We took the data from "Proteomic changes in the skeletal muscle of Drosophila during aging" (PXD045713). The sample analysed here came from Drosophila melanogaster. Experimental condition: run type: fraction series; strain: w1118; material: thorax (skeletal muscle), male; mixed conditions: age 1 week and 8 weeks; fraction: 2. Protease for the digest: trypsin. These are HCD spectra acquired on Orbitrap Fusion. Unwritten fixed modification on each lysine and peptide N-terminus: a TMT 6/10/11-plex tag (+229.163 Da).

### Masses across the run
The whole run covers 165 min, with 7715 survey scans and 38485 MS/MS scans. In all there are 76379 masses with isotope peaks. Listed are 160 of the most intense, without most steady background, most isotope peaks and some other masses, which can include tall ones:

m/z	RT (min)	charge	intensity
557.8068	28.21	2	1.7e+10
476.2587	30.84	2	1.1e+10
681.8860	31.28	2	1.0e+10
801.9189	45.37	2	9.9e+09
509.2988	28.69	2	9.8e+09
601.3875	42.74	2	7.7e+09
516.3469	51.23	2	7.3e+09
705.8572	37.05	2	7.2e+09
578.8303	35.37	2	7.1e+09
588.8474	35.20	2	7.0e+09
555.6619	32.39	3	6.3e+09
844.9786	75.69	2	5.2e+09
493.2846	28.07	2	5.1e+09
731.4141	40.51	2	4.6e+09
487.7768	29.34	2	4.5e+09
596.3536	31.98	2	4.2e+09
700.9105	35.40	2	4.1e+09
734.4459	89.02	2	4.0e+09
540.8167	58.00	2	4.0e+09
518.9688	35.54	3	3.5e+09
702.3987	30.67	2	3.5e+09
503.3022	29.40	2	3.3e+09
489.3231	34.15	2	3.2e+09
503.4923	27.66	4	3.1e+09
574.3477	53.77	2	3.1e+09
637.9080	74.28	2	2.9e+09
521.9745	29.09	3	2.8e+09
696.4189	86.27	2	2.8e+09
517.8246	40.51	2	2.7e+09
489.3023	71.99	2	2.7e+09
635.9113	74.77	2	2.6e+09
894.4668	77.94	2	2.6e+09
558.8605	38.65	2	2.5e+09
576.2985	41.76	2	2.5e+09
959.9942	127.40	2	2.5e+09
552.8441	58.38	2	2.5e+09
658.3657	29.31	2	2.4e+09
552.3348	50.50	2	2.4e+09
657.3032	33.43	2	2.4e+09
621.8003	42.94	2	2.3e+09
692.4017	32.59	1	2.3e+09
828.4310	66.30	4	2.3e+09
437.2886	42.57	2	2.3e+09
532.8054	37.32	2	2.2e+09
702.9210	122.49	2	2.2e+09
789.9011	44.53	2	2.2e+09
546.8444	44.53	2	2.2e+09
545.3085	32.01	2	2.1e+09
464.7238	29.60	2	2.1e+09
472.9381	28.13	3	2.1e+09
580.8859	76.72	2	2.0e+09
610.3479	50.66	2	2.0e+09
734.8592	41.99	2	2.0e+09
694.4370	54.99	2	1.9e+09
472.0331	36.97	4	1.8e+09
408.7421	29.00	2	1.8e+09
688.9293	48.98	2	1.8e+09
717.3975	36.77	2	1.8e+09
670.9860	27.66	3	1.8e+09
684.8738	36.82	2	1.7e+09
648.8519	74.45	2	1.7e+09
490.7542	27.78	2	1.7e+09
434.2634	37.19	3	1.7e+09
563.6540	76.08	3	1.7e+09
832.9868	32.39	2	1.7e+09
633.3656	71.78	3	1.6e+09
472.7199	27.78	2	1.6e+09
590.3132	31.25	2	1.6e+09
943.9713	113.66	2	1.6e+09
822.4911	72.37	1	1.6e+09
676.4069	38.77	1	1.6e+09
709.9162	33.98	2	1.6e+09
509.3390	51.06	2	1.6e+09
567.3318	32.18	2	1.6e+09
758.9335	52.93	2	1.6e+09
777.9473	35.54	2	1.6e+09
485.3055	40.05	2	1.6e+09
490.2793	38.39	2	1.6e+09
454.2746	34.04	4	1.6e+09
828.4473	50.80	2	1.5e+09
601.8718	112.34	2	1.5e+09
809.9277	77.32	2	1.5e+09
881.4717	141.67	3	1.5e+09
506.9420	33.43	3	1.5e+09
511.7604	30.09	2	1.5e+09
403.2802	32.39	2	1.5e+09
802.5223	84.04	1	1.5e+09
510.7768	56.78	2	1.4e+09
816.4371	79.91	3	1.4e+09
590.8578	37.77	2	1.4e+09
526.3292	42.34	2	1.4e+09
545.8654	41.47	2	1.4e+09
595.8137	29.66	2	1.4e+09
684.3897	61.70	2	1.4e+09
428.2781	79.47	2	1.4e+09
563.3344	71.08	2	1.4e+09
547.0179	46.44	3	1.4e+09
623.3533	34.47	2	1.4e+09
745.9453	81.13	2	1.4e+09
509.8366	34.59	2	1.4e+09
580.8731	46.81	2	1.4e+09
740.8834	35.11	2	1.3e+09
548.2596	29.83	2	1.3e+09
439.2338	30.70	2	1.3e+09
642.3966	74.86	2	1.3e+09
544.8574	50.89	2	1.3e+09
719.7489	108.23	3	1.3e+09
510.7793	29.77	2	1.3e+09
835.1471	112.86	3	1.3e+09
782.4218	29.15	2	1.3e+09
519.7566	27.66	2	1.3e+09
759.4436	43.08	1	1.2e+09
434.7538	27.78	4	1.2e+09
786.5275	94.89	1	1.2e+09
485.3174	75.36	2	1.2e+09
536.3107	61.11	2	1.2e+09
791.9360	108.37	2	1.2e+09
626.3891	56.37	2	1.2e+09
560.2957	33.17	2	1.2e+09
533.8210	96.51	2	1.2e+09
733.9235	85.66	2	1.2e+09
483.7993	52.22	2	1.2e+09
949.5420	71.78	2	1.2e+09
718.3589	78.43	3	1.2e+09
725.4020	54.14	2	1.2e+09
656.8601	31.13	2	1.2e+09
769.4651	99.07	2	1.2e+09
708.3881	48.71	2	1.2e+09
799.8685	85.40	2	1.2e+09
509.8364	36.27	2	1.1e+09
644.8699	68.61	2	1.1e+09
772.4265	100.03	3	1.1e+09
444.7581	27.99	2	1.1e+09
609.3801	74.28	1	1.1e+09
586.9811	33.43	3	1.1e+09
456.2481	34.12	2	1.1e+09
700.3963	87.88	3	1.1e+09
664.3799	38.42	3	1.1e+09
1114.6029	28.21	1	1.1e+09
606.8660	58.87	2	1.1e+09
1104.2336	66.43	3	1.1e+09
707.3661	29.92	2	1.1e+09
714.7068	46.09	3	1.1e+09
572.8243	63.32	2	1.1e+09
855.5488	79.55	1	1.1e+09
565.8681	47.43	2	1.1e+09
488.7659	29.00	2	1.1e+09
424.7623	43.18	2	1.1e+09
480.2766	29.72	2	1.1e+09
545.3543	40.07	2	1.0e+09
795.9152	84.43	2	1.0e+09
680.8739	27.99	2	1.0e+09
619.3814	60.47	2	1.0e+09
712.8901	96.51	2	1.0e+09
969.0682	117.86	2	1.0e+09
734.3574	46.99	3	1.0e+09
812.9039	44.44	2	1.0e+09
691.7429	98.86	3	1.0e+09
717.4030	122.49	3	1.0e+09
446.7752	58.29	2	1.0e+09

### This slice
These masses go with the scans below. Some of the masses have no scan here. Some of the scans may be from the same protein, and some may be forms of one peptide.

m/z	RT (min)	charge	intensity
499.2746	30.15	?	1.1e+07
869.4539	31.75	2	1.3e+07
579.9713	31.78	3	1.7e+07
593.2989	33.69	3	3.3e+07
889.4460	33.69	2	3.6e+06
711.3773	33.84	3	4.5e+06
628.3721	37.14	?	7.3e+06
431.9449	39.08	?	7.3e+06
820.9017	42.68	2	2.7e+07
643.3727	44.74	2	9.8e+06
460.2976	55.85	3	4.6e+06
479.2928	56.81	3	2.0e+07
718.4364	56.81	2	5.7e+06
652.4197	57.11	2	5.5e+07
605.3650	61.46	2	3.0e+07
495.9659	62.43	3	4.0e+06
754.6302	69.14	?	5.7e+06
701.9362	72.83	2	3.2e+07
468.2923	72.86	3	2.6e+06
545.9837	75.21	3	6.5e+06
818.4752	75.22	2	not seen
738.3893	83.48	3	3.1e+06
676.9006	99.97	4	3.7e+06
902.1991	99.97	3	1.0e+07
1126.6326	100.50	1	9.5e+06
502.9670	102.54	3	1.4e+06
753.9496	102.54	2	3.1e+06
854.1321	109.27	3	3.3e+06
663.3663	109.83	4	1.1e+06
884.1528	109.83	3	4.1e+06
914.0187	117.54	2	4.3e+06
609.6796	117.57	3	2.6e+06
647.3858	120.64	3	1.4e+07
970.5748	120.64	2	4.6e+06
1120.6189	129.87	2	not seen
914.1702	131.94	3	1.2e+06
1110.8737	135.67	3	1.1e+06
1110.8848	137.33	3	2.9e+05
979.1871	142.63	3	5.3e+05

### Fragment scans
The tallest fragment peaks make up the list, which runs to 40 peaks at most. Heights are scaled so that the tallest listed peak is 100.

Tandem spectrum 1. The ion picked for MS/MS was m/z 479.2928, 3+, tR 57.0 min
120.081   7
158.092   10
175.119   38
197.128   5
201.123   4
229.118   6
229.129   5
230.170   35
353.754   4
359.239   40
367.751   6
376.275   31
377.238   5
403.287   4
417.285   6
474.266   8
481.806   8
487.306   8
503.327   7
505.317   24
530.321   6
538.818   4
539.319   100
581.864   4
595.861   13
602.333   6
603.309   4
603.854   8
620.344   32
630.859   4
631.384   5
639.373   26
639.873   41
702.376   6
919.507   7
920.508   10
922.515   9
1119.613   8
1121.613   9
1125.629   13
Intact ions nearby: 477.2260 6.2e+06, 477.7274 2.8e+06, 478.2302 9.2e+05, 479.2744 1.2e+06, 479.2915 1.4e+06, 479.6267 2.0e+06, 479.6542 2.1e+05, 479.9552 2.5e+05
Hits:
1) FKVEDLAR (0.99)
Protein: MIP05539p (Dmel\CG31195, Q8IN49)
Ion assignments: 120.081 imm. F, 158.092 y1-NH3, 175.119 y1, 201.123 internal-VE-CO, 229.118 internal-VE, 229.129 y2-NH3, 230.170 intact tag, 359.239 y3, 367.751 b2++, 377.238 b1, 417.285 b3++, 474.266 y4, 481.806 b4++, 530.321 y7++, 539.319 b5++, 595.861 b6++, 603.309 y5, 631.384 b7++, 702.376 y6

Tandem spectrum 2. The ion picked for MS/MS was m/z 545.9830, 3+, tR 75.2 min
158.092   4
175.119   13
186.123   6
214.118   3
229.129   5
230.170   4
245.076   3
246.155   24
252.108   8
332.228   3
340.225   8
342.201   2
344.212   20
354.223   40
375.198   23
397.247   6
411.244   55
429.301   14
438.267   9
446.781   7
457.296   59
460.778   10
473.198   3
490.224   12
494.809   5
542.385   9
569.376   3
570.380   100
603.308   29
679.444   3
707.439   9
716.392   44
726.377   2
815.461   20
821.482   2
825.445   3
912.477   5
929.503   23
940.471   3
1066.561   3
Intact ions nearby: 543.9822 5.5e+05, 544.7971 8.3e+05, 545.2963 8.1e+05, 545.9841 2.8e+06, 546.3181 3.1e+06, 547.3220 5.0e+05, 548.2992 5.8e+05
Hits:
1) NLLHNVLLDEAR (0.99)
Protein: Large ribosomal subunit protein bL17m (mRpL17, Q9W0S6)
Ion assignments: 158.092 y1-NH3, 175.119 y1, 186.123 internal-NV-CO, 214.118 internal-NV, 229.129 y2-NH3, 230.170 intact tag, 245.076 internal-DE, 246.155 y2, 252.108 internal-HN, 342.201 internal-LLD, 344.212 b1, 354.223 b4++, 375.198 y3, 411.244 b5++, 429.301 a2, 457.296 b2, 460.778 b6++, 473.198 y4-NH3, 490.224 y4, 542.385 a3, 570.380 b3, 603.308 y5, 679.444 a4, 707.439 b4, 716.392 y6, 815.461 y7, 821.482 b5, 912.477 y8-NH3, 929.503 y8, 1066.561 y9

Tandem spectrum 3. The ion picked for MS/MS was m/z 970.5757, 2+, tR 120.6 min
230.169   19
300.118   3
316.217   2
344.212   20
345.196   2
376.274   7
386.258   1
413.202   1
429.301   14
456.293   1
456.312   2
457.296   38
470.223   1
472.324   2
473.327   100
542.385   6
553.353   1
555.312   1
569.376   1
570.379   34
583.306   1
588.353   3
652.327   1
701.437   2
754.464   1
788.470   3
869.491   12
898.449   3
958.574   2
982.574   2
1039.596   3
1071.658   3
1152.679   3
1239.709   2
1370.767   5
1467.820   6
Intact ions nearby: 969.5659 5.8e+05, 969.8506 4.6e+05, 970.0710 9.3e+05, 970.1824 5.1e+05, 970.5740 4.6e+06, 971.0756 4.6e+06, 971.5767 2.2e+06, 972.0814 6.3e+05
Hits:
1) NLLPSDLGLSLDPK (0.99)
Protein: Carboxylic ester hydrolase (alpha-Est10, Q24204)
Ion assignments: 230.169 intact tag, 300.118 internal-PSD, 316.217 a1, 344.212 b1, 376.274 y1, 413.202 internal-LPSD, 429.301 a2, 457.296 b2, 470.223 internal-PSDLG, 473.327 y2, 542.385 a3, 553.353 b3-NH3, 570.379 b3, 583.306 internal-PSDLGL, 588.353 y3, 701.437 y4, 754.464 b5, 788.470 y5, 869.491 b6, 958.574 y7, 982.574 b7, 1039.596 b8, 1071.658 y8, 1152.679 b9, 1239.709 b10, 1370.767 y11, 1467.820 b12

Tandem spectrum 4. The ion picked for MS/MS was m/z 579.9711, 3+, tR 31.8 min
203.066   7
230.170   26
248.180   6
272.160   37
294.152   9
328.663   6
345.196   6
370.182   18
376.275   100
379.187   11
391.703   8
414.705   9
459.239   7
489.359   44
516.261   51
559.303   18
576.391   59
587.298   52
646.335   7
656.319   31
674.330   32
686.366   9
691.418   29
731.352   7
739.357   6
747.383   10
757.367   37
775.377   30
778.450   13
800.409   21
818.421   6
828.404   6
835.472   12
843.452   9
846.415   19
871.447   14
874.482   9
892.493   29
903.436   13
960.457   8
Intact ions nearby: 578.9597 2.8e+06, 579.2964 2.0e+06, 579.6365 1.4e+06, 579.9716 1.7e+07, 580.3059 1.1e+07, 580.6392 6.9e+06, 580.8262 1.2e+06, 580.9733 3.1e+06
Hits:
1) DNGASTAGGSDSLK (0.99)
Protein: Lysosomal enzyme receptor protein, isoform E (Lerp, A0A0B4KH68)
Ion assignments: 203.066 internal-SD, 230.170 intact tag, 345.196 b1, 376.275 y1, 459.239 b2, 489.359 y2, 516.261 b3, 559.303 a4, 576.391 y3, 587.298 b4, 646.335 a5, 656.319 b5-H2O, 674.330 b5, 691.418 y4, 747.383 a6, 757.367 b6-H2O, 775.377 b6, 778.450 y5, 818.421 a7, 828.404 b7-H2O, 835.472 y6, 846.415 b7, 874.482 y7-H2O, 892.493 y7, 903.436 b8, 960.457 b9

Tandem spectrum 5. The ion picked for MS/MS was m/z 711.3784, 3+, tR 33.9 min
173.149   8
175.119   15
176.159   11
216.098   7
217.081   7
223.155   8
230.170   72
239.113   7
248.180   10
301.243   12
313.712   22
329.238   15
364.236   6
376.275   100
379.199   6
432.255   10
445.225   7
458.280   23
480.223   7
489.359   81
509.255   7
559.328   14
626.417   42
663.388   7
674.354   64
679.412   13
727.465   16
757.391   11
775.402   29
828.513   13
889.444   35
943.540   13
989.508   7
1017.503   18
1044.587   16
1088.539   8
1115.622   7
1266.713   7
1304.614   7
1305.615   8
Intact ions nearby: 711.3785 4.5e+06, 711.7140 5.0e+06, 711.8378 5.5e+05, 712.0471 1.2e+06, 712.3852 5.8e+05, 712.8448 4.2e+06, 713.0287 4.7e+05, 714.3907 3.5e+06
Hits:
1) VETDTNQATDTTHIK (0.99)
Protein: Titin (sls, M9PEA0)
Ion assignments: 216.098 internal-TN, 217.081 internal-TD, 230.170 intact tag, 239.113 internal-TH, 301.243 a1, 313.712 y3++, 329.238 b1, 364.236 y4++, 376.275 y1, 458.280 b2, 489.359 y2, 559.328 b3, 626.417 y3, 674.354 b4, 727.465 y4, 757.391 b5-H2O, 775.402 b5, 828.513 y5, 889.444 b6, 943.540 y6, 989.508 a7, 1017.503 b7, 1044.587 y7, 1088.539 b8, 1115.622 y8, 1304.614 b10, 1305.615 b10 13C

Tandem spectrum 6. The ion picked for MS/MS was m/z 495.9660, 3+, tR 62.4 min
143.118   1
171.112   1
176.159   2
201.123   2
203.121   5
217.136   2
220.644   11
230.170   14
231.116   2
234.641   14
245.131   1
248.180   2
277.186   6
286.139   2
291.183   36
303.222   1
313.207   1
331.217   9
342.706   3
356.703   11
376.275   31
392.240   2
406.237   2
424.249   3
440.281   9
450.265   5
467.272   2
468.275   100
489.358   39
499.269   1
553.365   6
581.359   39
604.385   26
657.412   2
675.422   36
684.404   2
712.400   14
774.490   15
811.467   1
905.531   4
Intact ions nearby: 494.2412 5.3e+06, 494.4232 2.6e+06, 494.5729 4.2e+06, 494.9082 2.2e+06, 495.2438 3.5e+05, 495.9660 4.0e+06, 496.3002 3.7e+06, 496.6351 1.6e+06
Hits:
1) THLMVADLK (0.99)
Protein: LD23155p (Rbpn-5, Q9W2M0)
Ion assignments: 143.118 internal-VA-CO, 171.112 internal-VA, 203.121 internal-MV-CO, 217.136 internal-LM-CO, 230.170 intact tag, 231.116 internal-MV, 234.641 b2++, 245.131 internal-LM, 286.139 internal-VAD, 291.183 b3++, 303.222 a1, 331.217 b1, 356.703 b4++, 376.275 y1, 406.237 b5++, 440.281 a2, 450.265 b2-H2O, 468.275 b2, 489.358 y2, 499.269 b7++, 553.365 a3, 581.359 b3, 604.385 y3, 657.412 y4-H2O, 675.422 y4, 684.404 a4, 712.400 b4, 774.490 y5, 811.467 b5, 905.531 y6

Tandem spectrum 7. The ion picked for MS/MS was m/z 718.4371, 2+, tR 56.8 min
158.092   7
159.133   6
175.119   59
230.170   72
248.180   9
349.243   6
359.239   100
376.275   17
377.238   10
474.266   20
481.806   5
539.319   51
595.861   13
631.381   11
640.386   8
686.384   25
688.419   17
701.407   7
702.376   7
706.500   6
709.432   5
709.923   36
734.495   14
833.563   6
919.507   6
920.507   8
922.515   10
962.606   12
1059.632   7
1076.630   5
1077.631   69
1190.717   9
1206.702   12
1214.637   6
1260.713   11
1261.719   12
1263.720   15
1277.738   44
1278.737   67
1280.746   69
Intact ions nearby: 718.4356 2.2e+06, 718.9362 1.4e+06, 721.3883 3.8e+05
The same neutral mass as scan 1, in a different charge state and at about the same time. Shared peaks include that scan's b4++, b5++, b6++, b7++, y1, y3, y4 and y6.
Hits:
1) FKVEDLAR (0.99)
Protein: MIP05539p (Dmel\CG31195, Q8IN49)
Ion assignments: 158.092 y1-NH3, 175.119 y1, 230.170 intact tag, 349.243 a1, 359.239 y3, 377.238 b1, 474.266 y4, 481.806 b4++, 539.319 b5++, 595.861 b6++, 631.381 b7++, 702.376 y6, 706.500 a2, 709.432 precursor-H2O++, 709.923 precursor-NH3++, 734.495 b2, 833.563 b3, 962.606 b4, 1059.632 y7, 1077.631 b5, 1190.717 b6

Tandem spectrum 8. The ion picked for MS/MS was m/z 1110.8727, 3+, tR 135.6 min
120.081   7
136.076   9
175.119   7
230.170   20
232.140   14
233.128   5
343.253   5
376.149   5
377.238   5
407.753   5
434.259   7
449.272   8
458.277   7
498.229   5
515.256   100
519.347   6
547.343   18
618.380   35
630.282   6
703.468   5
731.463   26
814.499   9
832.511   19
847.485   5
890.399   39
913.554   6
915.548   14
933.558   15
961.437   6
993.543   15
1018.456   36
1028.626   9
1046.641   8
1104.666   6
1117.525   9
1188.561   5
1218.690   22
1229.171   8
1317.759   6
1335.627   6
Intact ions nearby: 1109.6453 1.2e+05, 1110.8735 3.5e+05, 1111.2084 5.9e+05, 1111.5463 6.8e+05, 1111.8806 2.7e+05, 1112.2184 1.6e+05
Hits:
1) FGLALTTLGDVNGDGYGDFAVGAPYDGPEGR (0.99)
Protein: Integrin alpha-PS2 (if, P12080)
Ion assignments: 120.081 imm. F, 136.076 imm. Y, 175.119 y1, 230.170 intact tag, 232.140 y2, 376.149 internal-PYD, 377.238 b1, 434.259 b2, 498.229 y5-NH3, 515.256 y5, 519.347 a3, 547.343 b3, 618.380 b4, 630.282 y6, 703.468 a5, 731.463 b5, 814.499 b6-H2O, 832.511 b6, 890.399 y8, 915.548 b7-H2O, 933.558 b7, 961.437 y9, 1018.456 y10, 1028.626 b8-H2O, 1046.641 b8, 1117.525 y11, 1188.561 y12, 1218.690 b10, 1317.759 b11, 1335.627 y13

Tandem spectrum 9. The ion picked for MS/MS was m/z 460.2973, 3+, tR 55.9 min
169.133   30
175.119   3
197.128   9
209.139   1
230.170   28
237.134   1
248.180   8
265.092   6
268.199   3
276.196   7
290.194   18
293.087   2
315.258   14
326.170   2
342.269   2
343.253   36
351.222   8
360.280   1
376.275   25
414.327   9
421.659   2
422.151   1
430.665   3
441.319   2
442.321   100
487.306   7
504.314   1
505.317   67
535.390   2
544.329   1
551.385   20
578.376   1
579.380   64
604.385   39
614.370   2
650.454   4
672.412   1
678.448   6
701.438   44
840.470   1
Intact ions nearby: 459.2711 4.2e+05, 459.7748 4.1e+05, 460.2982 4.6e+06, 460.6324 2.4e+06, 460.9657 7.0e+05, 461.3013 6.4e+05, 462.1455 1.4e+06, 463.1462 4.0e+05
Hits:
1) IVHVPVEK (0.99)
Protein: RH73259p (Vajk1, Q9V3G8)
Ion assignments: 169.133 internal-VP-CO, 197.128 internal-VP, 209.139 internal-VH-CO, 230.170 intact tag, 237.134 internal-VH, 290.194 b3++, 315.258 a1, 326.170 internal-PVE, 343.253 b1, 351.222 y4++, 376.275 y1, 414.327 a2, 442.321 b2, 487.306 y2-H2O, 505.317 y2, 551.385 a3, 579.380 b3, 604.385 y3, 650.454 a4, 678.448 b4, 701.438 y4

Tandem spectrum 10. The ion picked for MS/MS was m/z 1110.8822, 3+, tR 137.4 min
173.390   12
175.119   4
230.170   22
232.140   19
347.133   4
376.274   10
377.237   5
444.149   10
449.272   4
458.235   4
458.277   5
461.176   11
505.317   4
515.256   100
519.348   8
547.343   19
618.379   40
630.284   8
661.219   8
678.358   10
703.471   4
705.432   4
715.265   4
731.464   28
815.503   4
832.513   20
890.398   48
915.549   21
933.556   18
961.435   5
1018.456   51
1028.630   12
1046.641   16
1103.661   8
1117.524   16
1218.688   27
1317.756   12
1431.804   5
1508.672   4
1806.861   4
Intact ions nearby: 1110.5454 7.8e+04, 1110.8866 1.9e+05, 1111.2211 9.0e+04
The same precursor as scan 8, but 2 min later. Shared peaks include scan 8's y1, y2, y5, y6, y8, y9, y10 and y11.
Hits:
1) FGLALTTLGDVNGDGYGDFAVGAPYDGPEGR (0.90)
Protein: Integrin alpha-PS2 (if, P12080)
Ion assignments: 175.119 y1, 230.170 intact tag, 232.140 y2, 377.237 b1, 458.235 y4, 515.256 y5, 519.348 a3, 547.343 b3, 618.379 b4, 630.284 y6, 703.471 a5, 731.464 b5, 832.513 b6, 890.398 y8, 915.549 b7-H2O, 933.556 b7, 961.435 y9, 1018.456 y10, 1028.630 b8-H2O, 1046.641 b8, 1103.661 b9, 1117.524 y11, 1218.688 b10, 1317.756 b11, 1431.804 b12

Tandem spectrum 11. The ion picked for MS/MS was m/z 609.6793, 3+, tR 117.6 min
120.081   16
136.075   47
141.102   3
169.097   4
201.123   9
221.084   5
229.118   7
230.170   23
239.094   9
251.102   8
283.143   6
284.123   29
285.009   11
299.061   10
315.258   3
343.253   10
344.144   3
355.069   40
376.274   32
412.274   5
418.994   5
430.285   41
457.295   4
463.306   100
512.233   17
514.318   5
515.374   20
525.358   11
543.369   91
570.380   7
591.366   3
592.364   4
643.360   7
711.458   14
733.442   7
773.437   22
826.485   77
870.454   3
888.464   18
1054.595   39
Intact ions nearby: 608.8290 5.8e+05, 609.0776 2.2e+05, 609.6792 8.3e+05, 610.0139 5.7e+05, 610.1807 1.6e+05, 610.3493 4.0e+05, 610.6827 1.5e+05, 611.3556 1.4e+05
Hits:
1) LSIPADIDYFSK (0.99)
Protein: GH24245p (Dmel\CG4610, Q9W245)
Ion assignments: 120.081 imm. F, 136.075 imm. Y, 141.102 internal-PA-CO, 169.097 internal-PA, 201.123 internal-SI, 229.118 internal-DI, 230.170 intact tag, 284.123 internal-PAD, 315.258 a1, 343.253 b1, 344.144 internal-DID, 376.274 y1, 412.274 b2-H2O, 430.285 b2, 463.306 y2, 512.233 internal-PADID, 515.374 a3, 525.358 b3-H2O, 543.369 b3, 592.364 y3-H2O, 711.458 b5, 773.437 y4, 826.485 b6, 870.454 y5-H2O, 888.464 y5, 1054.595 b8

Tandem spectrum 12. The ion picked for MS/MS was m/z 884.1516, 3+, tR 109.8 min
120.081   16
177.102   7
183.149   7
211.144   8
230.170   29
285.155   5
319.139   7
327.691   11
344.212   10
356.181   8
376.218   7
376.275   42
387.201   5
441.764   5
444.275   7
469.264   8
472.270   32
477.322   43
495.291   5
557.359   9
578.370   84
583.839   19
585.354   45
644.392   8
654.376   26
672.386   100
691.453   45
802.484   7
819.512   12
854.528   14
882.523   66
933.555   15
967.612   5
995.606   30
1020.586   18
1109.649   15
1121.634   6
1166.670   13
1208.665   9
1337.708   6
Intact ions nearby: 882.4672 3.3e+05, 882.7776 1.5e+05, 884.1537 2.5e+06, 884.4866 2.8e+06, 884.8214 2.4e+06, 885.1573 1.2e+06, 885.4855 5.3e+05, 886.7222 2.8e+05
Hits:
1) NQLSPLLNGFESTSNQLTTK (0.99)
Protein: Phosphatidylinositol 4-kinase type 2 (Pi4KIIalpha, Q8STF7)
Ion assignments: 120.081 imm. F, 183.149 internal-PL-CO, 211.144 internal-PL, 230.170 intact tag, 285.155 internal-LNG, 319.139 internal-NGF, 344.212 b1, 376.275 y1, 444.275 a2, 472.270 b2, 477.322 y2, 495.291 internal-PLLNG, 557.359 a3, 578.370 y3, 585.354 b3, 644.392 a4, 654.376 b4-H2O, 672.386 b4, 691.453 y4, 802.484 y5-NH3, 819.512 y5, 854.528 a6, 882.523 b6, 933.555 y6, 967.612 a7, 995.606 b7, 1020.586 y7, 1109.649 b8, 1121.634 y8, 1166.670 b9, 1208.665 y9, 1337.708 y10

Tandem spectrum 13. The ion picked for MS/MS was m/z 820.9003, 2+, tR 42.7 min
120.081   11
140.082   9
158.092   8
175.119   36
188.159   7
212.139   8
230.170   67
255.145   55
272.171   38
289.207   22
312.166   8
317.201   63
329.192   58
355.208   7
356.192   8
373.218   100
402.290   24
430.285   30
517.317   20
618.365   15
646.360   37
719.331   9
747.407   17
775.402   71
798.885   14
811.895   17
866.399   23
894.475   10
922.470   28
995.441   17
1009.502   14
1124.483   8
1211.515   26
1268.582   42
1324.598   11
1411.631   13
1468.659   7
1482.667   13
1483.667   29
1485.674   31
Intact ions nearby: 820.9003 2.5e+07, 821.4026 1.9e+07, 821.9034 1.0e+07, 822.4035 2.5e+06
Hits:
1) SISEEFSSGDTPR (0.99)
Protein: Diacylglycerol kinase (Dmel\CG31140, A0A0B4KHZ4)
Ion assignments: 120.081 imm. F, 158.092 y1-NH3, 175.119 y1, 230.170 intact tag, 255.145 y2-NH3, 272.171 y2, 289.207 a1, 317.201 b1, 355.208 y3-H2O, 356.192 y3-NH3, 373.218 y3, 402.290 a2, 430.285 b2, 517.317 b3, 618.365 a4, 646.360 b4, 719.331 y7, 747.407 a5, 775.402 b5, 811.895 precursor-H2O++, 866.399 y8, 894.475 a6, 922.470 b6, 995.441 y9, 1009.502 b7, 1124.483 y10, 1211.515 y11, 1268.582 b10, 1324.598 y12

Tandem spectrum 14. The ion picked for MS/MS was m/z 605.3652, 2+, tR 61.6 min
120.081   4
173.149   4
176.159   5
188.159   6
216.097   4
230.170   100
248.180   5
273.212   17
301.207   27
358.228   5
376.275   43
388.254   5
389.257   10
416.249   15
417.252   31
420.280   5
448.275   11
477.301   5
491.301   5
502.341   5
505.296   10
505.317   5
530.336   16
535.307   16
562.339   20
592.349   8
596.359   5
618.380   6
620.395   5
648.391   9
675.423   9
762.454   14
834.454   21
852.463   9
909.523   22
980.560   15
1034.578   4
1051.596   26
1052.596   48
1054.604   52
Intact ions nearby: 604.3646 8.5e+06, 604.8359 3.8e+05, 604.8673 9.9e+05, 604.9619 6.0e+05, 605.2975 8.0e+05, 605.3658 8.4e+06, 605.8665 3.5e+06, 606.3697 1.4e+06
Hits:
1) AGFLTDK (0.90)
Protein: Programmed cell death protein 4 (Pdcd4, Q9VY91)
Ion assignments: 120.081 imm. F, 230.170 intact tag, 273.212 a1, 301.207 b1, 358.228 b2, 376.275 y1, 477.301 a3, 491.301 y2, 505.296 b3, 592.349 y3, 596.359 precursor-H2O++, 618.380 b4, 834.454 b6, 909.523 y6
Probable second peptide in the scan: AFSLGEK (2+), giving 448.275 b2, 505.317 y2, 535.307 b3, 562.339 y3, 648.391 b4, 675.423 y4, 762.454 y5

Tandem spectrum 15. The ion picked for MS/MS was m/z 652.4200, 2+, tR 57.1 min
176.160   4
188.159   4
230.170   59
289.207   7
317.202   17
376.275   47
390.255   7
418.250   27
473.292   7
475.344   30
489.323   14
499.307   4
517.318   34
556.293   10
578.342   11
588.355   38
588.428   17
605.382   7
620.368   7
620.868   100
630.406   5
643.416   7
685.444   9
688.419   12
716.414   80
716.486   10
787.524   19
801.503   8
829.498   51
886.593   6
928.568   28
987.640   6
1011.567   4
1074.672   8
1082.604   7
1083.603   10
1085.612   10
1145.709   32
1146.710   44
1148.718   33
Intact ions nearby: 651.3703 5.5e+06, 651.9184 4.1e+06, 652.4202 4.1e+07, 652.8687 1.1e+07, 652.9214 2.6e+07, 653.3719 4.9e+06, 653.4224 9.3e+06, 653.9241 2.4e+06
Hits:
1) STVAQIVK (0.99)
Protein: ATP synthase subunit alpha, mitochondrial (blw, P35381)
Ion assignments: 230.170 intact tag, 289.207 a1, 317.202 b1, 376.275 y1, 390.255 a2, 418.250 b2, 475.344 y2, 489.323 a3, 499.307 b3-H2O, 517.318 b3, 588.355 b4, 588.428 y3, 643.416 precursor-H2O++, 688.419 a5, 716.414 b5, 716.486 y4, 787.524 y5, 801.503 a6, 829.498 b6, 886.593 y6, 928.568 b7, 987.640 y7

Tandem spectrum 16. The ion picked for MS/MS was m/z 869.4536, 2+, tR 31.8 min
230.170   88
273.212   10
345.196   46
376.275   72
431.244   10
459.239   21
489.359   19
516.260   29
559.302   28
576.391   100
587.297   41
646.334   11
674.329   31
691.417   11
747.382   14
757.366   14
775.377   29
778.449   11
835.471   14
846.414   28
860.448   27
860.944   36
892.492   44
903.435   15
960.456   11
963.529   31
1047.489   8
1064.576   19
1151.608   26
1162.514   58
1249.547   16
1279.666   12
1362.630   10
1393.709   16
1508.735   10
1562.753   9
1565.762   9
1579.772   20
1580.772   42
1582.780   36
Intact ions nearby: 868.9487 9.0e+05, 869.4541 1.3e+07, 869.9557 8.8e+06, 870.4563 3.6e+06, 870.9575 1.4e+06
The same neutral mass as scan 4, at another charge and at about the same time. Shared peaks include scan 4's b9, y1, y2, y3, y4, y5, y6 and y7.
Hits:
1) DNGASTAGGSDSLK (0.99)
Protein: Lysosomal enzyme receptor protein, isoform E (Lerp, A0A0B4KH68)
Ion assignments: 230.170 intact tag, 345.196 b1, 376.275 y1, 431.244 a2, 459.239 b2, 489.359 y2, 516.260 b3, 559.302 a4, 576.391 y3, 587.297 b4, 646.334 a5, 674.329 b5, 691.417 y4, 747.382 a6, 757.366 b6-H2O, 775.377 b6, 778.449 y5, 835.471 y6, 846.414 b7, 860.448 precursor-H2O++, 860.944 precursor-NH3++, 892.492 y7, 903.435 b8, 960.456 b9, 963.529 y8, 1047.489 b10, 1064.576 y9, 1151.608 y10, 1162.514 b11, 1249.547 b12, 1279.666 y12, 1362.630 b13, 1393.709 y13

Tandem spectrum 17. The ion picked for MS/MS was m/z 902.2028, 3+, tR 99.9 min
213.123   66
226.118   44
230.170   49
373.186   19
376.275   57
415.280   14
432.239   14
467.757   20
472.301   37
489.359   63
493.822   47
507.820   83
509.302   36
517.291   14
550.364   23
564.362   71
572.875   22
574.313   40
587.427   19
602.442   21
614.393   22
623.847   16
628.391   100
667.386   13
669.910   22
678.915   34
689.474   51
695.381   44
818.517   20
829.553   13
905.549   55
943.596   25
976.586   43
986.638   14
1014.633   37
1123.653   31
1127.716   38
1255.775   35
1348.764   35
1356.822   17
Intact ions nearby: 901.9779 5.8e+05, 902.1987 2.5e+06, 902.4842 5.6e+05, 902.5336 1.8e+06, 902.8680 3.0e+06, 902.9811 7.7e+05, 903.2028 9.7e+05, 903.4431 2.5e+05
Hits:
1) KLENALQTPQFASESILK (0.99)
Protein: Titin (sls, M9PEA0)
Ion assignments: 226.118 internal-PQ, 230.170 intact tag, 373.186 internal-PQF, 376.275 y1, 415.280 b3++, 472.301 b4++, 489.359 y2, 507.820 b5++, 564.362 b6++, 587.427 b1, 602.442 y3, 628.391 b7++, 669.910 b8-H2O++, 678.915 b8++, 689.474 y4, 818.517 y5, 829.553 b3, 905.549 y6, 943.596 b4, 976.586 y7, 986.638 a5, 1014.633 b5, 1123.653 y8, 1127.716 b6, 1255.775 b7, 1348.764 y10, 1356.822 b8

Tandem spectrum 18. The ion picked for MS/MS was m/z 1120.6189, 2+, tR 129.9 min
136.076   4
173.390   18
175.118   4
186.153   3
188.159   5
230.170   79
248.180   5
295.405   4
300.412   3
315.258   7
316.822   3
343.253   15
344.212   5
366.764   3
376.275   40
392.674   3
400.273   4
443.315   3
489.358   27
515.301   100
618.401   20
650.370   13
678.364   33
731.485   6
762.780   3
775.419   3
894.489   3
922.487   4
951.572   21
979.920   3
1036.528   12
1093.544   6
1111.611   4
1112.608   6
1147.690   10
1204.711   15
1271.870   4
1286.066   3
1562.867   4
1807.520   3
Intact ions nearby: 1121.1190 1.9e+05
Hits:
1) LGDYPFNGPVGYLELK (0.99)
Protein: LD13733p (Prosap, A1Z9K8)
Ion assignments: 136.076 imm. Y, 230.170 intact tag, 315.258 a1, 343.253 b1, 376.275 y1, 400.273 b2, 489.358 y2, 515.301 b3, 618.401 y3, 650.370 a4, 678.364 b4, 731.485 y4, 775.419 b5, 894.489 a6, 922.487 b6, 951.572 y6, 1036.528 b7, 1093.544 b8, 1111.611 precursor-H2O++, 1147.690 y8, 1204.711 y9, 1562.867 y12

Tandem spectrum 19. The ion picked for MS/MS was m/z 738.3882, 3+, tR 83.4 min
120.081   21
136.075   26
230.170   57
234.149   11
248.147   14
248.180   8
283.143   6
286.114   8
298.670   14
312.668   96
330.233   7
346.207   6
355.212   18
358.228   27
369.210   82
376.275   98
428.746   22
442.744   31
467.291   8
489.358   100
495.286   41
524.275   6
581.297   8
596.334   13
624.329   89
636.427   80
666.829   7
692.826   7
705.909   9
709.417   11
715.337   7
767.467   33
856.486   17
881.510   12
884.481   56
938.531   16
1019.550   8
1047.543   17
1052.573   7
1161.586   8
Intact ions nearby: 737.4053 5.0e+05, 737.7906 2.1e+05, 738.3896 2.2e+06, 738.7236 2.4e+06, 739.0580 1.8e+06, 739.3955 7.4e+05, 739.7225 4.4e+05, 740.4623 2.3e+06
Hits:
1) QHELFYNNGNMFLK (0.99)
Protein: Lysosomal enzyme receptor protein, isoform E (Lerp, A0A0B4KH68)
Ion assignments: 120.081 imm. F, 136.075 imm. Y, 230.170 intact tag, 248.147 b2++, 286.114 internal-NNG, 312.668 b3++, 330.233 a1, 358.228 b1, 369.210 b4++, 376.275 y1, 442.744 b5++, 467.291 a2, 489.358 y2, 495.286 b2, 524.275 b6++, 581.297 b7++, 596.334 a3, 624.329 b3, 636.427 y3, 666.829 b9++, 715.337 b10-NH3++, 767.467 y4, 856.486 a5, 881.510 y5, 884.481 b5, 938.531 y6, 1019.550 a6, 1047.543 b6, 1052.573 y7, 1161.586 b7

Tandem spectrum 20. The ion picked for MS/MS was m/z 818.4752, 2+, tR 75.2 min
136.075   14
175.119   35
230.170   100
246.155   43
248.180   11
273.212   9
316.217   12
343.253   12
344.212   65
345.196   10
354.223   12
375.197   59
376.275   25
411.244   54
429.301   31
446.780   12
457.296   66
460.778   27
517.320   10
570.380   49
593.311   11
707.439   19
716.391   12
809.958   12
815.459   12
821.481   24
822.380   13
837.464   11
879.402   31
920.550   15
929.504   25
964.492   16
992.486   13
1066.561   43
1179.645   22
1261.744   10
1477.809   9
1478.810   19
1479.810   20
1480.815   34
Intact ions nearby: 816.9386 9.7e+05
Same neutral mass as scan 2, at another charge and at about the same time. The peaks in common include that scan's b6++, y1, y2, y3, y6, y7, y8 and y9.
Hits:
1) NLLHNVLLDEAR (0.99)
Protein: Large ribosomal subunit protein bL17m (mRpL17, Q9W0S6)
Ion assignments: 175.119 y1, 230.170 intact tag, 246.155 y2, 316.217 a1, 344.212 b1, 375.197 y3, 429.301 a2, 457.296 b2, 460.778 b6++, 517.320 b7++, 570.380 b3, 707.439 b4, 716.391 y6, 809.958 precursor-NH3++, 815.459 y7, 821.481 b5, 920.550 b6, 929.504 y8, 1066.561 y9, 1179.645 y10, 1261.744 b9

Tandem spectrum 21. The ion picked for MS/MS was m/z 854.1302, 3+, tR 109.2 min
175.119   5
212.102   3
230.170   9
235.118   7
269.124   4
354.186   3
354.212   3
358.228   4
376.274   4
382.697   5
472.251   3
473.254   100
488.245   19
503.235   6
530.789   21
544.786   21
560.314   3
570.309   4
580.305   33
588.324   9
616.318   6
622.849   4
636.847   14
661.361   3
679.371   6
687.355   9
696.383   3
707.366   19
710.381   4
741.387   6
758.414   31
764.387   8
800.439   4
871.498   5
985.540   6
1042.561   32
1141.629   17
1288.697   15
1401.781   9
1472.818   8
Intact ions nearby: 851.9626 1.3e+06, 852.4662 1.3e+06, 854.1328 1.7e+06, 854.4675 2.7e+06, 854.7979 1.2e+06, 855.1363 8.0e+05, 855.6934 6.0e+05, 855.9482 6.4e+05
Hits:
1) QDPHGPNIALFVGNLPTGLSQR (0.99)
Protein: Diacylglycerol kinase (Dmel\CG31140, A0A0B4KHZ4)
Ion assignments: 175.119 y1, 212.102 internal-PN, 230.170 intact tag, 235.118 internal-PH, 269.124 internal-GPN, 354.186 b4++, 358.228 b1, 382.697 b5++, 473.254 b2, 488.245 b7++, 503.235 internal-PHGPN, 544.786 b8++, 560.314 y5, 570.309 b3, 580.305 b9++, 616.318 internal-PHGPNI, 636.847 b10++, 661.361 y6, 679.371 a4, 707.366 b4, 710.381 b11++, 741.387 y7-NH3, 758.414 y7, 764.387 b5, 871.498 y8, 985.540 y9, 1042.561 y10, 1141.629 y11, 1288.697 y12, 1401.781 y13, 1472.818 y14

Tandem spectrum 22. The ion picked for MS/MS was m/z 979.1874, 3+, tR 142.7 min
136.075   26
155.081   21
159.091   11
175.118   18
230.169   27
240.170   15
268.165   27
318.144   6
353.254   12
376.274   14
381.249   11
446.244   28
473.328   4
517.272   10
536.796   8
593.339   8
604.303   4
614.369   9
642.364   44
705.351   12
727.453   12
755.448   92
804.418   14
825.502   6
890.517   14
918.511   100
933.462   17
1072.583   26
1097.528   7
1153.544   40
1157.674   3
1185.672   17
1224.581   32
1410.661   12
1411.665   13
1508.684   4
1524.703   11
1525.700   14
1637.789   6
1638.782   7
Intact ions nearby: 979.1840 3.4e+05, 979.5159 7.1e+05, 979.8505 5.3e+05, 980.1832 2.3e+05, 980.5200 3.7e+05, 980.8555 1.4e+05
Hits:
1) SEPVLYPGLILNWAGYEVTSGGVER (0.99)
Protein: Uninflatable, isoform C (uif, E1JHA6)
Ion assignments: 136.075 imm. Y, 155.081 internal-PG, 159.091 imm. W, 175.118 y1, 230.169 intact tag, 268.165 internal-PGL, 318.144 internal-YPG, 381.249 internal-PGLI, 446.244 b2, 517.272 y5, 604.303 y6, 614.369 a4, 642.364 b4, 705.351 y7, 727.453 a5, 755.448 b5, 804.418 y8, 890.517 a6, 918.511 b6, 933.462 y9, 1072.583 b8, 1153.544 y11, 1157.674 a9, 1185.672 b9, 1224.581 y12, 1410.661 y13, 1411.665 y13 13C, 1524.703 y14, 1525.700 y14 13C, 1637.789 y15, 1638.782 y15 13C

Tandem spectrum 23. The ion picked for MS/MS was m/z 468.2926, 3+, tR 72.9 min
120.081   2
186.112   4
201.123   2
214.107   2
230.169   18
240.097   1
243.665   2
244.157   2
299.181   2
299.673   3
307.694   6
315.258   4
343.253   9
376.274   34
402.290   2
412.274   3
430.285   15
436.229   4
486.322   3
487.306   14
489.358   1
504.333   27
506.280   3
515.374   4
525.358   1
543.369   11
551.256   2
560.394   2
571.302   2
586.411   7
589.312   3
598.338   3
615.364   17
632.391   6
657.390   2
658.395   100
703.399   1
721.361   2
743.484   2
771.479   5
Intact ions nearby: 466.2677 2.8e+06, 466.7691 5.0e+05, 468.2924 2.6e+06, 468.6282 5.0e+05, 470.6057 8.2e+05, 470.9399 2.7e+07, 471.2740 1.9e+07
Hits:
1) LSLDLQQK (0.50)
2) LSLDIQQK (0.50)
The sequence fits with Ile and with Leu.
Protein: DEAD-box helicase Dbp80 (Dbp80, O61305)
Ion assignments under the best match: 201.123 internal-SL, 230.169 intact tag, 244.157 y2-NH3++, 315.258 a1, 343.253 b1, 376.274 y1, 402.290 a2, 412.274 b2-H2O, 430.285 b2, 486.322 y2-H2O, 504.333 y2, 515.374 a3, 525.358 b3-H2O, 543.369 b3, 615.364 y3-NH3, 632.391 y3, 658.395 b4, 743.484 a5, 771.479 b5

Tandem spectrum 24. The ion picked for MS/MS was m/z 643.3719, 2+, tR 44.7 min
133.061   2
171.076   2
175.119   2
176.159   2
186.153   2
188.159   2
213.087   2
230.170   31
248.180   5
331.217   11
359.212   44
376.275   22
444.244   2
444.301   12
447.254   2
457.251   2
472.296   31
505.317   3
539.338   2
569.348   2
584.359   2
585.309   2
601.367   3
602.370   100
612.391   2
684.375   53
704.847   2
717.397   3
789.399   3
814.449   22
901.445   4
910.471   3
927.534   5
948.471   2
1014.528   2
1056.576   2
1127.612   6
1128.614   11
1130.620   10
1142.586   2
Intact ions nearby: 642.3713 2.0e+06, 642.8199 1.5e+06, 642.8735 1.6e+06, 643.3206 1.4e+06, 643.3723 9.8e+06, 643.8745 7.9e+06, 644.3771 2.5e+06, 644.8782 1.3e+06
Hits:
1) ELPDPEK (0.95)
Protein: Tyrosine-protein phosphatase 69D (Ptp69D, P16620)
Ion assignments: 213.087 internal-PD, 230.170 intact tag, 331.217 a1, 359.212 b1, 376.275 y1, 444.301 a2, 472.296 b2, 505.317 y2, 569.348 b3, 584.359 y3-H2O, 602.370 y3, 684.375 b4, 717.397 y4, 814.449 y5, 910.471 b6, 927.534 y6

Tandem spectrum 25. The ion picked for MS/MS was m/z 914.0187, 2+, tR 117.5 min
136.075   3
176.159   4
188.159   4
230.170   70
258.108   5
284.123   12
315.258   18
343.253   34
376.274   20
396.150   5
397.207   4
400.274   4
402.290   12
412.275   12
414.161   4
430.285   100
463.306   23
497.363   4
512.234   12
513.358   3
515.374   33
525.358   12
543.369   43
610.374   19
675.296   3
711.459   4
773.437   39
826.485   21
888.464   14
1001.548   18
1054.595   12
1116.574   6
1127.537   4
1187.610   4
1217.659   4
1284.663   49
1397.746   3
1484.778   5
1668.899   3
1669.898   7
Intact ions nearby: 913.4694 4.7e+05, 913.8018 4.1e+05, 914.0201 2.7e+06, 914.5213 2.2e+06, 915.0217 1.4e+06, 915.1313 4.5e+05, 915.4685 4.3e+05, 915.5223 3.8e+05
The same neutral mass as scan 11, at another charge and at about the same time. Recurring here: scan 11's b3, b5, b6, b8, y1, y2, y4 and y5.
Hits:
1) LSIPADIDYFSK (0.99)
Protein: GH24245p (Dmel\CG4610, Q9W245)
Ion assignments: 136.075 imm. Y, 230.170 intact tag, 284.123 internal-PAD, 315.258 a1, 343.253 b1, 376.274 y1, 397.207 internal-IPAD, 402.290 a2, 412.275 b2-H2O, 430.285 b2, 463.306 y2, 512.234 internal-PADID, 515.374 a3, 525.358 b3-H2O, 543.369 b3, 610.374 y3, 675.296 internal-PADIDY, 711.459 b5, 773.437 y4, 826.485 b6, 888.464 y5, 1001.548 y6, 1054.595 b8, 1116.574 y7, 1187.610 y8, 1217.659 b9, 1284.663 y9, 1397.746 y10, 1484.778 y11

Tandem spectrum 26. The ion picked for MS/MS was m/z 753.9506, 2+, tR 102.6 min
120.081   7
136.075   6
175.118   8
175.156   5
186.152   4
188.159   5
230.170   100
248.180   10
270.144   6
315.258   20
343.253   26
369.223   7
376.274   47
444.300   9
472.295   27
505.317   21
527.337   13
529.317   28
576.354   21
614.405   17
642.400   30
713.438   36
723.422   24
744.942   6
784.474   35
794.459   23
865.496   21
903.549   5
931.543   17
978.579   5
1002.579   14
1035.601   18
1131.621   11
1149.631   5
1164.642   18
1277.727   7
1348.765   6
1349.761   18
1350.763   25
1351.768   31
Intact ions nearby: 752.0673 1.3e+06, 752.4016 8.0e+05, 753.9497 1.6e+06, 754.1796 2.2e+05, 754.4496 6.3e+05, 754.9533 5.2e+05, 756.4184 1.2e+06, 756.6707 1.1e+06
Hits:
1) LEGLAAFAEK (0.99)
Protein: SD19268p (Dmel\CG8778, A1Z934)
Ion assignments: 120.081 imm. F, 230.170 intact tag, 315.258 a1, 343.253 b1, 376.274 y1, 444.300 a2, 472.295 b2, 505.317 y2, 529.317 b3, 576.354 y3, 614.405 a4, 642.400 b4, 713.438 b5, 723.422 y4, 744.942 precursor-H2O++, 784.474 b6, 794.459 y5, 865.496 y6, 903.549 a7, 931.543 b7, 978.579 y7, 1002.579 b8, 1035.601 y8, 1131.621 b9, 1164.642 y9

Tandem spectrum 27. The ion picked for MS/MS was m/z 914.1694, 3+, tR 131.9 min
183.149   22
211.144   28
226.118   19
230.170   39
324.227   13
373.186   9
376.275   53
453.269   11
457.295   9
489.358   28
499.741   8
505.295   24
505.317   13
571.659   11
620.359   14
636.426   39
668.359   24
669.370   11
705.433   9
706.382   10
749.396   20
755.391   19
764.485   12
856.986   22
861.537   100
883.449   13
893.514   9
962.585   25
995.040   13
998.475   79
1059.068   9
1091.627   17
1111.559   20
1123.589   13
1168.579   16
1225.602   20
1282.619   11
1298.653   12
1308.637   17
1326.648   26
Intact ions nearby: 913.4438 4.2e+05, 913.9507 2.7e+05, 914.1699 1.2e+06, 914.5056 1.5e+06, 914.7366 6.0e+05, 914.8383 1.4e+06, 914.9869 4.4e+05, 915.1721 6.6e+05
Hits:
1) FQYSQDLGGTPLLETPQFLK (0.99)
Protein: Derlin-1 (Der-1, Q9VQ57)
Ion assignments: 183.149 internal-PL-CO, 211.144 internal-PL, 226.118 internal-PQ, 230.170 intact tag, 324.227 internal-PLL, 373.186 internal-PQF, 376.275 y1, 453.269 internal-PLLE, 489.358 y2, 505.295 b2, 636.426 y3, 668.359 b3, 755.391 b4, 764.485 y4, 861.537 y5, 883.449 b5, 962.585 y6, 998.475 b6, 1091.627 y7, 1111.559 b7, 1168.579 b8, 1225.602 b9, 1298.653 a10, 1308.637 b10-H2O, 1326.648 b10

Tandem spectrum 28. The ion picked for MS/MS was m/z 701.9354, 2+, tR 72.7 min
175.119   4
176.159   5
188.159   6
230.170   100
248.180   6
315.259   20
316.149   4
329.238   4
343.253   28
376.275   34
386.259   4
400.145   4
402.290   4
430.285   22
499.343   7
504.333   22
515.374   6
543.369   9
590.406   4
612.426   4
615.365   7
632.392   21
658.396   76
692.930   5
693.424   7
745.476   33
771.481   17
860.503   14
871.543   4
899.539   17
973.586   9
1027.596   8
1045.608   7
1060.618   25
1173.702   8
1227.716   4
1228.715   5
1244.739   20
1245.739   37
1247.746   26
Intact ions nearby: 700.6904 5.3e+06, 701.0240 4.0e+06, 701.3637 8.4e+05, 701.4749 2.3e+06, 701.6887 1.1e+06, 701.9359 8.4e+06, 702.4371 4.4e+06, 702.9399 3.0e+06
Hits:
1) LSLDLQQK (0.50)
2) LSLDIQQK (0.50)
The sequence fits with Ile and with Leu.
Protein: DEAD-box helicase Dbp80 (Dbp80, O61305)
Ion assignments under the best match: 230.170 intact tag, 315.259 a1, 316.149 internal-SLD, 343.253 b1, 376.275 y1, 402.290 a2, 430.285 b2, 504.333 y2, 515.374 a3, 543.369 b3, 615.365 y3-NH3, 632.392 y3, 658.396 b4, 692.930 precursor-H2O++, 693.424 precursor-NH3++, 745.476 y4, 771.481 b5, 860.503 y5, 871.543 a6, 899.539 b6, 973.586 y6, 1027.596 b7, 1060.618 y7

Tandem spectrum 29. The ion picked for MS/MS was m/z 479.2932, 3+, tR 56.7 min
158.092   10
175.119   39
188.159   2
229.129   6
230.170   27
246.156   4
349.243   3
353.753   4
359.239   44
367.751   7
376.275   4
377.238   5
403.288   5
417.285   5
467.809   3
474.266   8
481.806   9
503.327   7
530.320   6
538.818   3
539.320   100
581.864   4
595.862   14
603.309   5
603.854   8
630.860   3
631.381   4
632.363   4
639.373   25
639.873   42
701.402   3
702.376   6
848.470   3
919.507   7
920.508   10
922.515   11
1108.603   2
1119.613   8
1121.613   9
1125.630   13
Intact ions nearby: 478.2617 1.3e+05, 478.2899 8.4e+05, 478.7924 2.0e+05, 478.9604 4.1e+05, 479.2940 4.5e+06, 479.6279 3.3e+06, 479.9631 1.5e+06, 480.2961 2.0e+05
The same precursor as scan 1 and at about the same time. The peaks in common include that scan's b6++, b7++, y1, y3, y4, y5, y6 and y7++.
Hits:
1) FKVEDLAR (0.99)
Protein: MIP05539p (Dmel\CG31195, Q8IN49)
Ion assignments: 158.092 y1-NH3, 175.119 y1, 229.129 y2-NH3, 230.170 intact tag, 246.156 y2, 349.243 a1, 359.239 y3, 367.751 b2++, 377.238 b1, 417.285 b3++, 474.266 y4, 481.806 b4++, 530.320 y7++, 539.320 b5++, 595.862 b6++, 603.309 y5, 631.381 b7++, 701.402 internal-KVED, 702.376 y6

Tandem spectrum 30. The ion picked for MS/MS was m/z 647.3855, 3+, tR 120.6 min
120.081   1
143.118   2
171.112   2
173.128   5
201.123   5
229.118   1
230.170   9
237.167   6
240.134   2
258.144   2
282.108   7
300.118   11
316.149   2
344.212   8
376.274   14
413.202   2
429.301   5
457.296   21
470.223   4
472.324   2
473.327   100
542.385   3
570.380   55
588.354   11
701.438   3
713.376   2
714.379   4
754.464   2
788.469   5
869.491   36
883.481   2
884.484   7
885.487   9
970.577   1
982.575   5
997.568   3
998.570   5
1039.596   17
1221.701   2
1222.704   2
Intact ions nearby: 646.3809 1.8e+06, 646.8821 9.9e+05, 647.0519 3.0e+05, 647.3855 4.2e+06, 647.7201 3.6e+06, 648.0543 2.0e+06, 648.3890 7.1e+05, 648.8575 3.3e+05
Same neutral mass as scan 3, in a different charge state and at about the same time. Shared peaks include that scan's b6, b7, b8, y1, y2, y3, y4 and y5.
Hits:
1) NLLPSDLGLSLDPK (0.99)
Protein: Carboxylic ester hydrolase (alpha-Est10, Q24204)
Ion assignments: 143.118 internal-LG-CO, 171.112 internal-LG, 173.128 internal-LS-CO, 201.123 internal-LS, 229.118 internal-DL, 230.170 intact tag, 237.167 y2++, 240.134 internal-GLS-H2O, 258.144 internal-GLS, 282.108 internal-PSD-H2O, 300.118 internal-PSD, 316.149 internal-SDL, 344.212 b1, 376.274 y1, 413.202 internal-LPSD, 429.301 a2, 457.296 b2, 470.223 internal-PSDLG, 473.327 y2, 542.385 a3, 570.380 b3, 588.354 y3, 701.438 y4, 754.464 b5, 788.469 y5, 869.491 b6, 970.577 precursor++, 982.575 b7, 1039.596 b8, 1221.701 b10-H2O, 1222.704 b10-H2O 13C

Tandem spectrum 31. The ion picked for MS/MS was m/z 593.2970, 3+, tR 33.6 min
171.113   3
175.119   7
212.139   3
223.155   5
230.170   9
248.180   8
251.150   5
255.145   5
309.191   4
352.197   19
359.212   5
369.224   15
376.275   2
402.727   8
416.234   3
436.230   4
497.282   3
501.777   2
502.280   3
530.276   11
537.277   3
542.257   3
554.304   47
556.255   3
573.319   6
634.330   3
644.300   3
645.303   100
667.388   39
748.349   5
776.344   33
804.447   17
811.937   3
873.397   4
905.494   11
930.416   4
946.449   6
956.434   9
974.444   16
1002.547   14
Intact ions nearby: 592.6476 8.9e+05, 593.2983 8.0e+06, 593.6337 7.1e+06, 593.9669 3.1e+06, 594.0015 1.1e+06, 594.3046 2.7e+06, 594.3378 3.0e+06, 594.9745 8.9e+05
Hits:
1) EGNDMPTHLGQPPR (0.99)
Protein: DnaJ homolog subfamily C member 5 homolog (Csp, Q03751)
Ion assignments: 171.113 internal-LG, 175.119 y1, 223.155 internal-HL-CO, 230.170 intact tag, 251.150 internal-HL, 255.145 y2-NH3, 352.197 y3-NH3, 359.212 b1, 369.224 y3, 402.727 y7++, 416.234 b2, 436.230 internal-HLGQ, 497.282 y4, 501.777 y9++, 502.280 a3, 530.276 b3, 537.277 y5-NH3, 554.304 y5, 556.255 b8++, 634.330 internal-PTHLGQ, 645.303 b4, 667.388 y6, 748.349 a5, 776.344 b5, 804.447 y7, 873.397 b6, 905.494 y8, 946.449 a7, 956.434 b7-H2O, 974.444 b7, 1002.547 y9

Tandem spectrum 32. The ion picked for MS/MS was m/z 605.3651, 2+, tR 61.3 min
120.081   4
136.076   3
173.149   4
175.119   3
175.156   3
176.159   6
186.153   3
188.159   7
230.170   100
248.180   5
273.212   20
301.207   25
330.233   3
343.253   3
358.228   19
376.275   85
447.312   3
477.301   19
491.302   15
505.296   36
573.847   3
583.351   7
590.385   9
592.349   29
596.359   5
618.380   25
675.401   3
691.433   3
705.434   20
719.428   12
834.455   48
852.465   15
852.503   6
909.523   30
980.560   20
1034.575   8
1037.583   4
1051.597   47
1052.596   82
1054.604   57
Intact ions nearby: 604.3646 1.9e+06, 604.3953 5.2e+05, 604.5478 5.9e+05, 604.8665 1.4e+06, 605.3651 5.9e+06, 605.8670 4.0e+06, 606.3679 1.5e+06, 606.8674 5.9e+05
The same precursor as scan 14 and at about the same time. Shared peaks include that scan's b2, b3, b4, b6, y1, y2, y3 and y6.
Hits:
1) AGFLTDK (0.99)
Protein: Programmed cell death protein 4 (Pdcd4, Q9VY91)
Ion assignments: 120.081 imm. F, 230.170 intact tag, 273.212 a1, 301.207 b1, 330.233 a2, 358.228 b2, 376.275 y1, 477.301 a3, 491.302 y2, 505.296 b3, 590.385 a4, 592.349 y3, 596.359 precursor-H2O++, 618.380 b4, 691.433 a5, 705.434 y4, 719.428 b5, 834.455 b6, 852.503 y5, 909.523 y6

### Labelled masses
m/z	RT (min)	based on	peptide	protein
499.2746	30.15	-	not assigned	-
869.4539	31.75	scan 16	DNGASTAGGSDSLK	Lerp
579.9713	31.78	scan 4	DNGASTAGGSDSLK	Lerp
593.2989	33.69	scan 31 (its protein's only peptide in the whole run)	EGNDMPTHLGQPPR	Csp (rests on one peptide)
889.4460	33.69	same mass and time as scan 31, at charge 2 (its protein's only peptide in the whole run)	EGNDMPTHLGQPPR	Csp (rests on one peptide)
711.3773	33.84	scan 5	VETDTNQATDTTHIK	sls
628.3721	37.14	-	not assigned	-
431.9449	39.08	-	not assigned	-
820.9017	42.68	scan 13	SISEEFSSGDTPR	Diacylglycerol kinase (A0A0B4KHZ4)
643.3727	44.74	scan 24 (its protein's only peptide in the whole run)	ELPDPEK	Ptp69D (rests on one peptide)
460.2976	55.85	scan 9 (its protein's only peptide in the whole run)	IVHVPVEK	Vajk1 (rests on one peptide)
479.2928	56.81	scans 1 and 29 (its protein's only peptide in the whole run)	FKVEDLAR	MIP05539p (Q8IN49) (rests on one peptide)
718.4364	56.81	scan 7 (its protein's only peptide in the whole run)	FKVEDLAR	MIP05539p (Q8IN49) (rests on one peptide)
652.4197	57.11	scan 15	STVAQIVK	blw
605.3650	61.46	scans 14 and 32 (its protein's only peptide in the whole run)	AGFLTDK	Pdcd4 (rests on one peptide)
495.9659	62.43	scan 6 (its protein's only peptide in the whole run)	THLMVADLK	Rbpn-5 (rests on one peptide)
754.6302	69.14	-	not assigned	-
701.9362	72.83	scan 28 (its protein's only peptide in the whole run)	LSLDLQQK (I or L uncertain)	Dbp80 (rests on one peptide)
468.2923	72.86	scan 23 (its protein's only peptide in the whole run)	LSLDLQQK (I or L uncertain)	Dbp80 (rests on one peptide)
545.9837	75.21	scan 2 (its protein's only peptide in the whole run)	NLLHNVLLDEAR	mRpL17 (rests on one peptide)
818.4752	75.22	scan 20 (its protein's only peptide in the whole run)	NLLHNVLLDEAR	mRpL17 (rests on one peptide)
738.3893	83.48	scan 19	QHELFYNNGNMFLK	Lerp
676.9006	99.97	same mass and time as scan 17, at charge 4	KLENALQTPQFASESILK	sls
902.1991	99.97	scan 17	KLENALQTPQFASESILK	sls
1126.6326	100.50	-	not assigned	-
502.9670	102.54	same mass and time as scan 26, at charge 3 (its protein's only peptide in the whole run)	LEGLAAFAEK	SD19268p (A1Z934) (rests on one peptide)
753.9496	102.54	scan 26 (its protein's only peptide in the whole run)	LEGLAAFAEK	SD19268p (A1Z934) (rests on one peptide)
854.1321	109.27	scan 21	QDPHGPNIALFVGNLPTGLSQR	Diacylglycerol kinase (A0A0B4KHZ4)
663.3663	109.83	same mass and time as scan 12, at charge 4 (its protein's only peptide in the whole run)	NQLSPLLNGFESTSNQLTTK	Pi4KIIalpha (rests on one peptide)
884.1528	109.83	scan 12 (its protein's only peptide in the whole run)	NQLSPLLNGFESTSNQLTTK	Pi4KIIalpha (rests on one peptide)
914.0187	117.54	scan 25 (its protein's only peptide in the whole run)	LSIPADIDYFSK	GH24245p (Q9W245) (rests on one peptide)
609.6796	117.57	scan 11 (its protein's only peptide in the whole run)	LSIPADIDYFSK	GH24245p (Q9W245) (rests on one peptide)
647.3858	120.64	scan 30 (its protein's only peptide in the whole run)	NLLPSDLGLSLDPK	alpha-Est10 (rests on one peptide)
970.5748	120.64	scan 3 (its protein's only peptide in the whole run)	NLLPSDLGLSLDPK	alpha-Est10 (rests on one peptide)
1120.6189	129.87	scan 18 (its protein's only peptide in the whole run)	LGDYPFNGPVGYLELK	Prosap (rests on one peptide)
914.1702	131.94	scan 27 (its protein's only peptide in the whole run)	FQYSQDLGGTPLLETPQFLK	Der-1 (rests on one peptide)
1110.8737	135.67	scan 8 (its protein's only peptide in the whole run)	FGLALTTLGDVNGDGYGDFAVGAPYDGPEGR	if (rests on one peptide)
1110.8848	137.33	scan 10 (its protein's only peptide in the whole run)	FGLALTTLGDVNGDGYGDFAVGAPYDGPEGR	if (rests on one peptide)
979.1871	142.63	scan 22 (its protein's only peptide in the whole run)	SEPVLYPGLILNWAGYEVTSGGVER	uif (rests on one peptide)

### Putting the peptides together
- Scans 4, 16 and 19: 2 peptides of Lysosomal enzyme receptor protein, isoform E (Lerp, A0A0B4KH68). These scans cover residues 123-136 and 459-472 of its 918 residues.
- Scans 5 and 17: 2 peptides of Titin (sls, M9PEA0). These scans cover residues 9414-9431 and 9496-9510 of its 18468 residues.
- Scans 13 and 21: 2 peptides of Diacylglycerol kinase (Dmel\CG31140, A0A0B4KHZ4). These scans cover residues 741-753 and 1023-1044 of its 1571 residues.